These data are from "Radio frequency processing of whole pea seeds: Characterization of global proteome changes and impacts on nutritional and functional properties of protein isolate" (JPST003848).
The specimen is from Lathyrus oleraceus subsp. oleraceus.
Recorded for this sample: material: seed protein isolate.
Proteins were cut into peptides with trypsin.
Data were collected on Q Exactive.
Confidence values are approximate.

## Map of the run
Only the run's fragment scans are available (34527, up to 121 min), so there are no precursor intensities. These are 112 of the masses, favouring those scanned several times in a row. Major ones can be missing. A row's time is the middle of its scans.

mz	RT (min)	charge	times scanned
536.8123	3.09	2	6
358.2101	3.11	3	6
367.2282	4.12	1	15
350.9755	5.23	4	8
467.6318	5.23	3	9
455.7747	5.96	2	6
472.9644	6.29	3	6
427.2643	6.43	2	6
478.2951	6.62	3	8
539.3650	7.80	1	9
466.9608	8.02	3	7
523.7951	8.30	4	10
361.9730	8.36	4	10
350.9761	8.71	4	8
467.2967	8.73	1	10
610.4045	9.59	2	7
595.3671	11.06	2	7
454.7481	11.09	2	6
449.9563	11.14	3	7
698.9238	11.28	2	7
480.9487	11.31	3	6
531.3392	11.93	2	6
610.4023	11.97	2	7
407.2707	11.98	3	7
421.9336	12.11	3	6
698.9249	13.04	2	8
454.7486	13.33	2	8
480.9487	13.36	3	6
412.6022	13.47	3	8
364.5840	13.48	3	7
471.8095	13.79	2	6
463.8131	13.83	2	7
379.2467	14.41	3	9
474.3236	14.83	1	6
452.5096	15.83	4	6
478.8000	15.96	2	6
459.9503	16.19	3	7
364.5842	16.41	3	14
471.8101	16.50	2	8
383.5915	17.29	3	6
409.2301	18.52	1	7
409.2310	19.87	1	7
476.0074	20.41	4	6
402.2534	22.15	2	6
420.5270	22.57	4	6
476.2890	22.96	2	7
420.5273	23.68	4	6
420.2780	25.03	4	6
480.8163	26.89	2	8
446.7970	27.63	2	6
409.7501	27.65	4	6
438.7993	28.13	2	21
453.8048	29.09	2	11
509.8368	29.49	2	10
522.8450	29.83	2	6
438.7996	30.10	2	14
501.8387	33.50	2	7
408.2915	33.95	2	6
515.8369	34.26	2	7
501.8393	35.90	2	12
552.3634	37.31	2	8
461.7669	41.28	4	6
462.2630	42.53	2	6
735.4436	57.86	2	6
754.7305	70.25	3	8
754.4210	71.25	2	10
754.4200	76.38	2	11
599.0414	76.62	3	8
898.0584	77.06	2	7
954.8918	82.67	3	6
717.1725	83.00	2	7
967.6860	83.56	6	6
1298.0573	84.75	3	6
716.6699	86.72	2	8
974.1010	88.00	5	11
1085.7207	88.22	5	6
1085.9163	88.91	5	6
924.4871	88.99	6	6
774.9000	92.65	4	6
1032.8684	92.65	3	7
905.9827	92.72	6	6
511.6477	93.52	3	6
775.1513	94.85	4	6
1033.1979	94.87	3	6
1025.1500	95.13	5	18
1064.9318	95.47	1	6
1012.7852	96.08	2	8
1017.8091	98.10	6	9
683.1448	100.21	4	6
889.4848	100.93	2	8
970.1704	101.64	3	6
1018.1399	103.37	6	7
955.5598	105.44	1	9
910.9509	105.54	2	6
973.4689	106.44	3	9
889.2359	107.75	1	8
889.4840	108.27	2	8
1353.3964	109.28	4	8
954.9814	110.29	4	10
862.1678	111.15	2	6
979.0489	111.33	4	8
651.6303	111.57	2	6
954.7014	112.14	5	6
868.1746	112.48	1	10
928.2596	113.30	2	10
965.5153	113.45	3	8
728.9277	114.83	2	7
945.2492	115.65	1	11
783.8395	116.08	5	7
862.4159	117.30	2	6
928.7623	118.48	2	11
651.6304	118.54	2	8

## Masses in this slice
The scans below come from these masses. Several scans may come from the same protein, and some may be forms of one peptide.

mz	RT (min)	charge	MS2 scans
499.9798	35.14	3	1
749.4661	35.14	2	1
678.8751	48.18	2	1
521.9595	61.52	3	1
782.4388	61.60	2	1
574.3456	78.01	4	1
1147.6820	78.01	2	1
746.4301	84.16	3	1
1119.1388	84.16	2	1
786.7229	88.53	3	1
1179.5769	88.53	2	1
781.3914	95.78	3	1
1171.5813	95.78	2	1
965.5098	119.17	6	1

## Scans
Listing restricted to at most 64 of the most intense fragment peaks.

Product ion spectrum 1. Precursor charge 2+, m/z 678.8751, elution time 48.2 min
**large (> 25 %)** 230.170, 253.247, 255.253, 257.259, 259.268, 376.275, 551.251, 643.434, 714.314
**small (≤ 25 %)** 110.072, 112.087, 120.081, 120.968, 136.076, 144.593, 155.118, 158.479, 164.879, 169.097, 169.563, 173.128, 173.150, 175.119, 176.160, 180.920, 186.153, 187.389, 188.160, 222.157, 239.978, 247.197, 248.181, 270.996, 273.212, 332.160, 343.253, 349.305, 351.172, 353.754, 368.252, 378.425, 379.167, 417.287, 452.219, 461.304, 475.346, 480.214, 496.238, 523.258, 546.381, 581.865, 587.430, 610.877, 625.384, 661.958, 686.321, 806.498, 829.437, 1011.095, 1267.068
Fragment ions: 230.170 intact tag, 551.251 b3, 643.434 y4, 714.314 b4, 376.275 y1, 379.167 b1, 480.214 b2, 475.346 y2, 523.258 a3, 686.321 a4, 546.381 y3, 452.219 a2, 351.172 a1, 136.076 Y immonium, 806.498 y5, 332.160 int. AYP
Assignment: [+229.1629]-C[+45.9877]TAYPAVK[+229.1629] (probable)
From: Protein DJ-1 D (KIW84_054138, A0A9D4WV12)

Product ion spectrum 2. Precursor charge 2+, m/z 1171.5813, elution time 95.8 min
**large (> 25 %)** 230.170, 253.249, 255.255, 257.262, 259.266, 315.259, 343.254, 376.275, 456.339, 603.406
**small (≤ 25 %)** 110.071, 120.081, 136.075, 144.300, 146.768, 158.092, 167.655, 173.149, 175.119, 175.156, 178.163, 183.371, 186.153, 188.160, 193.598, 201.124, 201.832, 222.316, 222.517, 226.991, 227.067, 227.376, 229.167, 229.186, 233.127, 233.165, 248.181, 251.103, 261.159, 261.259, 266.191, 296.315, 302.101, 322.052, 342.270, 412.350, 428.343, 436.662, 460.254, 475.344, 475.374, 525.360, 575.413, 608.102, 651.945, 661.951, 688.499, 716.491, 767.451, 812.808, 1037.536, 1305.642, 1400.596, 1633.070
Fragment ions: 230.170 intact tag, 343.254 b1, 456.339 b2, 603.406 b3, 315.259 a1, 376.275 y1, 475.344 y2, 1037.536 b7, 575.413 a3, 767.451 y4, 136.075 Y immonium, 716.491 b4, 428.343 a2, 120.081 F immonium, 688.499 a4, 233.165 int. LF-CO, 261.159 int. LF, 322.052 int. C[+45.9877]GD
Assignment: [+229.1629]-ILFIC[+45.9877]GDYMEDYEVK[+229.1629] (probable)
From: Protein DJ-1 D (KIW84_054138, A0A9D4WV12)

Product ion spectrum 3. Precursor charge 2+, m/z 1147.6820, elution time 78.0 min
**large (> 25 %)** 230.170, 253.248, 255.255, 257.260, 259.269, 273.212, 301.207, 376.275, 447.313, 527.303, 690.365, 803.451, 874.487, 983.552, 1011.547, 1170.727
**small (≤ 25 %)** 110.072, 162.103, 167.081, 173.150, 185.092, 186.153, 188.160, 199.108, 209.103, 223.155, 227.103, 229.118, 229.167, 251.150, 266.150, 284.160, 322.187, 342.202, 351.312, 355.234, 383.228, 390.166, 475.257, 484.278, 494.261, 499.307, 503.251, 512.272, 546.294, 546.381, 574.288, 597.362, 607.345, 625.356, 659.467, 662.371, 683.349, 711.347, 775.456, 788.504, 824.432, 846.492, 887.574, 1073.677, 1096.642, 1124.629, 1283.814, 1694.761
Fragment ions: 874.487 b6, 1011.547 b7, 230.170 intact tag, 803.451 b5, 690.365 b4, 1170.727 y9, 301.207 b1, 447.313 y2, 527.303 b3, 983.552 a7, 376.275 y1, 273.212 a1, 711.347 int. PEYLAH, 546.381 y3, 1124.629 b8, 662.371 a4, 659.467 y4, 390.166 int. PEY, 775.456 a5, 110.072 H immonium, 512.272 int. PSVVE, 284.160 int. PSV, 227.103 int. PE, 266.150 int. PSV-H2O, 574.288 int. PEYLA, 322.187 int. LAH, 209.103 int. AH, 887.574 y6, 846.492 a6, 499.307 a3, 625.356 int. PSVVEL, 503.251 int. PEYL, 788.504 y5, 383.228 int. PSVV, 185.092 int. PS, 1283.814 y10, 223.155 int. HI-CO, 167.081 int. PS-H2O, 342.202 int. VEL, 251.150 int. HI, 229.118 int. VE, 199.108 int. PE-CO, 1073.677 y8, 1096.642 a8
Assignment: [+229.1629]-APEYLAHIPSVVELVAK[+229.1629] (secure)
From: Protein DJ-1 D (KIW84_054138, A0A9D4WV12)

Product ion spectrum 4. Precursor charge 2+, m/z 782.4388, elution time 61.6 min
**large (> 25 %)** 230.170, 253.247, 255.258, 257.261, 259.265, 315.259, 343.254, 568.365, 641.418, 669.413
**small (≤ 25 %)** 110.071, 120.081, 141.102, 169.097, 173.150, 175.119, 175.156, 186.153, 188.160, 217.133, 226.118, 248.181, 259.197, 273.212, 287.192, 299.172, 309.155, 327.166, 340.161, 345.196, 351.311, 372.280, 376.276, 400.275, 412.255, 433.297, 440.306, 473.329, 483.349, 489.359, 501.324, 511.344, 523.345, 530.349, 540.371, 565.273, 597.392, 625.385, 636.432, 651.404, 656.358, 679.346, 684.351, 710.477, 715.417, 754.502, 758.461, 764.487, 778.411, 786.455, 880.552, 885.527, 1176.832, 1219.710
Fragment ions: 230.170 intact tag, 715.417 b5, 376.276 y1, 530.349 y3, 786.455 b6, 287.192 b1, 679.346 y4, 501.324 b3, 372.280 a2, 400.275 b2, 758.461 a6, 885.527 b7, 473.329 a3, 433.297 y2, 778.411 y5, 259.197 a1
Assignment: [+229.1629]-GITVDAVC[+45.9877]PGK[+229.1629] (probable)
From: Protein DJ-1 D (KIW84_054138, A0A9D4WV12)

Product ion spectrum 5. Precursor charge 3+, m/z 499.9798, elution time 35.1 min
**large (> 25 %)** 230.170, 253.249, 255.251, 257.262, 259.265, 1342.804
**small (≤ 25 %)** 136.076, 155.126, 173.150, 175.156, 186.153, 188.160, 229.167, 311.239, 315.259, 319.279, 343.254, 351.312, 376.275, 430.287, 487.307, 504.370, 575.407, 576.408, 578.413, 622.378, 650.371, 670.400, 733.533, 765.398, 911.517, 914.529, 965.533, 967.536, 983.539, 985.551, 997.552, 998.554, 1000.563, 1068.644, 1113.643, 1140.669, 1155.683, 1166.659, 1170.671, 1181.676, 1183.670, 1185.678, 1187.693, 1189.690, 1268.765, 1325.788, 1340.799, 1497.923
Fragment ions: 230.170 intact tag, 1497.923 p, 733.533 y2, 1155.683 y6, 765.398 b5, 315.259 a1, 376.275 y1, 343.254 b1, 430.287 b2, 622.378 a4, 1068.644 y5, 487.307 b3, 136.076 Y immonium, 650.371 b4
Assignment: [+229.1629]-ISGYDK[+229.1629]K[+229.1629] (probable)
From: Protein DJ-1 D (KIW84_054138, A0A9D4WV12)

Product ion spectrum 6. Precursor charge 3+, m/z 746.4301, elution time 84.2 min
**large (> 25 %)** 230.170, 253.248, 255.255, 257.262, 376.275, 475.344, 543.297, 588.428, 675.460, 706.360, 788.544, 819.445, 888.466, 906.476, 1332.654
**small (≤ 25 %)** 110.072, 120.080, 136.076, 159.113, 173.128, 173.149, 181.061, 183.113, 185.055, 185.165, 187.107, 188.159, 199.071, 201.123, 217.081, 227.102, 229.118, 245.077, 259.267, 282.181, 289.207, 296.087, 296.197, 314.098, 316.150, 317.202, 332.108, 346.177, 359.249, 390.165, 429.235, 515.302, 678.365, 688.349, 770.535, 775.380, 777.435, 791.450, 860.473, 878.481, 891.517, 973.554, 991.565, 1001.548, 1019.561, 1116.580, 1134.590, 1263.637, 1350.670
Fragment ions: 706.360 b4, 475.344 y2, 376.275 y1, 819.445 b5, 888.466 b6-H2O, 906.476 b6, 675.460 y4, 543.297 b3, 230.170 intact tag, 788.544 y5, 588.428 y3, 1332.654 b10-H2O, 1134.590 b8, 317.202 b1, 314.098 int. N[+0.9840]ES-H2O, 201.123 int. LS, 678.365 a4, 1019.561 b7, 136.076 Y immonium, 173.128 int. LS-CO, 245.077 int. N[+0.9840]E, 316.150 int. SLN[+0.9840], 1001.548 b7-H2O, 791.450 a5, 229.118 int. LN[+0.9840], 515.302 a3, 1350.670 b10, 199.071 int. ES-H2O, 183.113 int. LS-H2O, 1263.637 b9, 390.165 int. PEY, 878.481 a6, 289.207 a1, 1116.580 b8-H2O, 159.113 int. SV-CO, 332.108 int. N[+0.9840]ES, 217.081 int. ES, 991.565 a7, 688.349 b4-H2O, 227.102 int. PE, 359.249 y1-NH3, 187.107 int. SV, 429.235 int. LSLN[+0.9840], 770.535 y5-H2O
Assignment: [+229.1629]-SPEYLSLN[+0.9840]ESVISLVK[+229.1629] (secure)
From: Protein DJ-1 D (KIW84_054138, A0A9D4WV12)

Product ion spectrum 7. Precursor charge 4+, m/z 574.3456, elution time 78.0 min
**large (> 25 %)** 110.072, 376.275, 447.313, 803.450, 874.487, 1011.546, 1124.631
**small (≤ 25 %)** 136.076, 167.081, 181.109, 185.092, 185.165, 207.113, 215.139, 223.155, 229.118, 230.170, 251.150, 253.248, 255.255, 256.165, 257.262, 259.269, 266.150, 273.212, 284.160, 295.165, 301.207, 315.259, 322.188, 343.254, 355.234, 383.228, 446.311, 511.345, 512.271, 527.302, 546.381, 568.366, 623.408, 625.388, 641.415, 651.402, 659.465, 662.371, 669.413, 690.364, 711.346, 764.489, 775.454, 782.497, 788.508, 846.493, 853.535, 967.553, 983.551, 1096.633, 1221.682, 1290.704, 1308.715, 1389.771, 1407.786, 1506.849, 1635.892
The same neutral mass as scan 3, in a different charge state and at about the same time. Recurring here: scan 3's b6, b7, b8, y1, y2, y3, y4 and y5.
Fragment ions: 1011.546 b7, 874.487 b6, 447.313 y2, 1124.631 b8, 110.072 H immonium, 376.275 y1, 803.450 b5, 983.551 a7, 546.381 y3, 690.364 b4, 230.170 intact tag, 136.076 Y immonium, 1290.704 b10-H2O, 1308.715 b10, 301.207 b1, 1096.633 a8, 284.160 int. PSV, 266.150 int. PSV-H2O, 527.302 b3, 185.092 int. PS, 659.465 y4, 1389.771 b11-H2O, 1407.786 b11, 167.081 int. PS-H2O, 846.493 a6, 512.271 int. PSVVE, 1635.892 b13, 775.454 a5, 383.228 int. PSVV, 229.118 int. VE, 662.371 a4, 1506.849 b12, 223.155 int. HI-CO, 711.346 int. PEYLAH, 273.212 a1, 251.150 int. HI, 788.508 y5, 322.188 int. LAH, 1221.682 b9
Assignment: [+229.1629]-APEYLAHIPSVVELVAK[+229.1629] (secure)
From: Protein DJ-1 D (KIW84_054138, A0A9D4WV12)

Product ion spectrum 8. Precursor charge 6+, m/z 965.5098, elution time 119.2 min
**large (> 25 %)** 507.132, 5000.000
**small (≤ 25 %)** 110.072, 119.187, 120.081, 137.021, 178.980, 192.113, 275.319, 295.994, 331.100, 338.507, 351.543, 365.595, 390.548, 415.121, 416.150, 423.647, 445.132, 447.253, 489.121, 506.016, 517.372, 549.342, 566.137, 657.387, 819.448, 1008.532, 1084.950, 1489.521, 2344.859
Fragment ions: -
Assignment: no peptide assigned

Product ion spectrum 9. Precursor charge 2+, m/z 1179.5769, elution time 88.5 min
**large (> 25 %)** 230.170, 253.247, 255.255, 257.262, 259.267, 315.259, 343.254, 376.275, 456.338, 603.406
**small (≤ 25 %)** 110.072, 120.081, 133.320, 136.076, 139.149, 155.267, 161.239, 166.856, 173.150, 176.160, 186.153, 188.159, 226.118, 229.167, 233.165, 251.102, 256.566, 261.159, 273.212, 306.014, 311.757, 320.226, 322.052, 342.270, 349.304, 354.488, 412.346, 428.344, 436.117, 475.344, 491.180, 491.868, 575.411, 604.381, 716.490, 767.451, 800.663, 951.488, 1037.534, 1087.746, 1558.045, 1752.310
Against scan 2, this peptide measures about 15.99 Da heavier. The peaks in common include scan 2's b1, b2, b3, b4, b7, y1, y2 and y4.
Fragment ions: 230.170 intact tag, 456.338 b2, 343.254 b1, 603.406 b3, 315.259 a1, 376.275 y1, 475.344 y2, 1037.534 b7, 767.451 y4, 575.411 a3, 716.490 b4, 136.076 Y immonium, 428.344 a2, 120.081 F immonium, 261.159 int. LF, 604.381 y3, 233.165 int. LF-CO, 322.052 int. C[+45.9877]GD
Assignment: [+229.1629]-ILFIC[+45.9877]GDYM[+15.9949]EDYEVK[+229.1629] (probable)
From: Protein DJ-1 D (KIW84_054138, A0A9D4WV12)

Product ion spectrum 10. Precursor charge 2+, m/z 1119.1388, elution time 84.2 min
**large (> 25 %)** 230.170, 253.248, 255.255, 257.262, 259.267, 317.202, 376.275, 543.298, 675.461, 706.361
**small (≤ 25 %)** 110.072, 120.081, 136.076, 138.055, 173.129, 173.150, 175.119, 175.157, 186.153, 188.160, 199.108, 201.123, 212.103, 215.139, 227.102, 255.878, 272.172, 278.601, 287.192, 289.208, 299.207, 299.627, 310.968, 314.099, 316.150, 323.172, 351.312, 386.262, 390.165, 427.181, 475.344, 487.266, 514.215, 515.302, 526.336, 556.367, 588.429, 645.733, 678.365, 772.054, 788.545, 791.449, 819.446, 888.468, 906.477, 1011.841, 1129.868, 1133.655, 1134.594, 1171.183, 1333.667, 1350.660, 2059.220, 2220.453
Same neutral mass as scan 6, in a different charge state and at about the same time. The peaks in common include that scan's b6, b8, b10, y1, y2, y3, y4 and y5.
Fragment ions: 230.170 intact tag, 376.275 y1, 317.202 b1, 706.361 b4, 543.298 b3, 675.461 y4, 678.365 a4, 475.344 y2, 289.208 a1, 819.446 b5, 390.165 int. PEY, 906.477 b6, 515.302 a3, 588.429 y3, 1134.594 b8, 788.545 y5, 888.468 b6-H2O, 136.076 Y immonium, 1350.660 b10, 791.449 a5, 316.150 int. SLN[+0.9840], 386.262 a2
Assignment: [+229.1629]-SPEYLSLN[+0.9840]ESVISLVK[+229.1629] (probable)
From: Protein DJ-1 D (KIW84_054138, A0A9D4WV12)

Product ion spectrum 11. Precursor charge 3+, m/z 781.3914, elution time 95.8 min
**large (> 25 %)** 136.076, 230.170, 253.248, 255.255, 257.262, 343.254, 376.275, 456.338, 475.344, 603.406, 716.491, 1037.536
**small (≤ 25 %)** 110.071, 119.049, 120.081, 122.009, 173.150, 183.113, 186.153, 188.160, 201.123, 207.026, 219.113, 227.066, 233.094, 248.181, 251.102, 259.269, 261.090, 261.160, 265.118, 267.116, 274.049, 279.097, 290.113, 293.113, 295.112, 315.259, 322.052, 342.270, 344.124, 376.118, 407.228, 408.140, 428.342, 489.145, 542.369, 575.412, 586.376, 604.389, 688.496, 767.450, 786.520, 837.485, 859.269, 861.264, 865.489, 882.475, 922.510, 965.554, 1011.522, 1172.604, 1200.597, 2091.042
Same neutral mass as scan 2, at another charge and at about the same time. Shared peaks include that scan's b1, b2, b3, b4, b7, y1, y2 and y4.
Fragment ions: 136.076 Y immonium, 1037.536 b7, 376.275 y1, 603.406 b3, 716.491 b4, 475.344 y2, 456.338 b2, 230.170 intact tag, 343.254 b1, 604.389 y3, 315.259 a1, 767.450 y4, 251.102 int. DY-CO, 322.052 int. C[+45.9877]GD, 575.412 a3, 882.475 y5, 1200.597 b8, 865.489 b5, 586.376 y3-H2O, 1172.604 a8, 922.510 b6, 688.496 a4, 120.081 F immonium, 261.090 int. ME, 376.118 int. MED, 293.113 int. YE, 1011.522 y6, 267.116 int. YM-CO, 428.342 a2, 279.097 int. DY, 233.094 int. ME-CO, 295.112 int. YM, 207.026 int. C[+45.9877]G, 408.140 int. EDY, 265.118 int. YE-CO, 261.160 int. LF
Assignment: [+229.1629]-ILFIC[+45.9877]GDYMEDYEVK[+229.1629] (probable)
From: Protein DJ-1 D (KIW84_054138, A0A9D4WV12)

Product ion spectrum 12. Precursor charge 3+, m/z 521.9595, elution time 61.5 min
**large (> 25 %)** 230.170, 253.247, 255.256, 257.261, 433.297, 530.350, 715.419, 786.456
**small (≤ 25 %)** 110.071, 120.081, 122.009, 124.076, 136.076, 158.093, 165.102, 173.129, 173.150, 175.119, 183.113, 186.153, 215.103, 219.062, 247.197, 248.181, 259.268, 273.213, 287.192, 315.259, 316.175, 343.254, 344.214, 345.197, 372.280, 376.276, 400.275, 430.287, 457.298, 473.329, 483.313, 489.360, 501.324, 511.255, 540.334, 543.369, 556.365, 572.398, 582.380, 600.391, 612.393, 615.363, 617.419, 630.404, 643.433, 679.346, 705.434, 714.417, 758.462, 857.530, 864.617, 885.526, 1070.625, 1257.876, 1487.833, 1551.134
Same neutral mass as scan 4, at another charge and at about the same time. Shared peaks include scan 4's b3, b5, b6, b7, y1, y2, y3 and y4.
Fragment ions: 715.419 b5, 530.350 y3, 433.297 y2, 786.456 b6, 230.170 intact tag, 376.276 y1, 501.324 b3, 400.275 b2, 600.391 b4, 679.346 y4, 287.192 b1, 758.462 a6, 372.280 a2, 483.313 b3-H2O, 572.398 a4, 885.526 b7, 473.329 a3, 215.103 int. VD, 857.530 a7, 582.380 b4-H2O
Assignment: [+229.1629]-GITVDAVC[+45.9877]PGK[+229.1629] (probable)
From: Protein DJ-1 D (KIW84_054138, A0A9D4WV12)

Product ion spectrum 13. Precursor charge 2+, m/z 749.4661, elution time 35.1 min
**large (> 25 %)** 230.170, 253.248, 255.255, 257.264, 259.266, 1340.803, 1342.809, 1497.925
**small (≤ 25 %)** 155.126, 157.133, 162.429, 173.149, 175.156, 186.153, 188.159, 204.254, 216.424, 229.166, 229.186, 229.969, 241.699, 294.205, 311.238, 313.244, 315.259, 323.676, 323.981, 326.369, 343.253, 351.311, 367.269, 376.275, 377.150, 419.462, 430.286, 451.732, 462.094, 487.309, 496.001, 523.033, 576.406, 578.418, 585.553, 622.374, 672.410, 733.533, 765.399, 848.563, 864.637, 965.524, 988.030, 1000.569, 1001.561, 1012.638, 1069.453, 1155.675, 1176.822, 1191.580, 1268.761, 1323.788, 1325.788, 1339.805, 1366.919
The same neutral mass as scan 5, at another charge and at about the same time. Shared peaks include scan 5's b1, b2, b3, b5, y1, y2 and y6.
Fragment ions: 230.170 intact tag, 1497.925 p, 733.533 y2, 765.399 b5, 1155.675 y6, 315.259 a1, 343.253 b1, 376.275 y1, 430.286 b2, 848.563 y3, 487.309 b3
Assignment: [+229.1629]-ISGYDK[+229.1629]K[+229.1629] (probable)
From: Protein DJ-1 D (KIW84_054138, A0A9D4WV12)

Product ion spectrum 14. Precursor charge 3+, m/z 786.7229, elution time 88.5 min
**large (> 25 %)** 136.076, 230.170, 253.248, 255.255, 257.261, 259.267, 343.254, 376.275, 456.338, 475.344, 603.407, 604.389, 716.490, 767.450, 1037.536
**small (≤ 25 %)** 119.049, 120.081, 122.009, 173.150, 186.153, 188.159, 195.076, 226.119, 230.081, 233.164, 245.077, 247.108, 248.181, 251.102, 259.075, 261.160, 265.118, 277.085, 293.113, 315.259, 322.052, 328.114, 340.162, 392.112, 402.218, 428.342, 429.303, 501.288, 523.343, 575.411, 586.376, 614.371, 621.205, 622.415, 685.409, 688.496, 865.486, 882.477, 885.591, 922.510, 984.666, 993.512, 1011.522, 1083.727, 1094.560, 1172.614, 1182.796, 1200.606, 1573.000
The same neutral mass as scan 9, in a different charge state and at about the same time. Shared peaks include that scan's b2, b3, b4, b7, y1, y2, y3 and y4.
Fragment ions: 1037.536 b7, 136.076 Y immonium, 376.275 y1, 603.407 b3, 230.170 intact tag, 456.338 b2, 475.344 y2, 716.490 b4, 343.254 b1, 767.450 y4, 604.389 y3, 315.259 a1, 120.081 F immonium, 865.486 b5, 882.477 y5, 322.052 int. C[+45.9877]GD, 575.411 a3, 586.376 y3-H2O, 1011.522 y6, 1200.606 b8, 688.496 a4, 277.085 int. M[+15.9949]E, 922.510 b6, 392.112 int. M[+15.9949]ED, 293.113 int. YE, 259.075 int. M[+15.9949]E-H2O, 993.512 y6-H2O, 428.342 a2, 1094.560 y7-CH4SO, 233.164 int. LF-CO, 261.160 int. LF, 245.077 int. ED, 265.118 int. YE-CO
Assignment: [+229.1629]-ILFIC[+45.9877]GDYM[+15.9949]EDYEVK[+229.1629] (probable)
From: Protein DJ-1 D (KIW84_054138, A0A9D4WV12)

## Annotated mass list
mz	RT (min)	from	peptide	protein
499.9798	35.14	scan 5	[+229.1629]-ISGYDK[+229.1629]K[+229.1629]	Protein DJ-1 D (A0A9D4WV12)
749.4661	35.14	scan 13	[+229.1629]-ISGYDK[+229.1629]K[+229.1629]	Protein DJ-1 D (A0A9D4WV12)
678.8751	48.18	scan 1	[+229.1629]-C[+45.9877]TAYPAVK[+229.1629]	Protein DJ-1 D (A0A9D4WV12)
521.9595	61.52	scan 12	[+229.1629]-GITVDAVC[+45.9877]PGK[+229.1629]	Protein DJ-1 D (A0A9D4WV12)
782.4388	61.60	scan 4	[+229.1629]-GITVDAVC[+45.9877]PGK[+229.1629]	Protein DJ-1 D (A0A9D4WV12)
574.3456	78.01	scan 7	[+229.1629]-APEYLAHIPSVVELVAK[+229.1629]	Protein DJ-1 D (A0A9D4WV12)
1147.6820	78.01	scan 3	[+229.1629]-APEYLAHIPSVVELVAK[+229.1629]	Protein DJ-1 D (A0A9D4WV12)
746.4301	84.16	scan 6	[+229.1629]-SPEYLSLN[+0.9840]ESVISLVK[+229.1629]	Protein DJ-1 D (A0A9D4WV12)
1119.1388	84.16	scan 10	[+229.1629]-SPEYLSLN[+0.9840]ESVISLVK[+229.1629]	Protein DJ-1 D (A0A9D4WV12)
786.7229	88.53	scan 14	[+229.1629]-ILFIC[+45.9877]GDYM[+15.9949]EDYEVK[+229.1629]	Protein DJ-1 D (A0A9D4WV12)
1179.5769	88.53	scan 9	[+229.1629]-ILFIC[+45.9877]GDYM[+15.9949]EDYEVK[+229.1629]	Protein DJ-1 D (A0A9D4WV12)
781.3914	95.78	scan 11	[+229.1629]-ILFIC[+45.9877]GDYMEDYEVK[+229.1629]	Protein DJ-1 D (A0A9D4WV12)
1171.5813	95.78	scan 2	[+229.1629]-ILFIC[+45.9877]GDYMEDYEVK[+229.1629]	Protein DJ-1 D (A0A9D4WV12)
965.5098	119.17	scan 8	no label	-

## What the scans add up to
- Scans 1, 2, 3, 4, 5, 6, 7, 9, 10, 11, 12, 13 and 14: 6 peptides of Protein DJ-1 D (KIW84_054138, A0A9D4WV12). These scans cover residues 30-40, 91-107, 192-213, 284-299 and 329-336 of its 387 residues.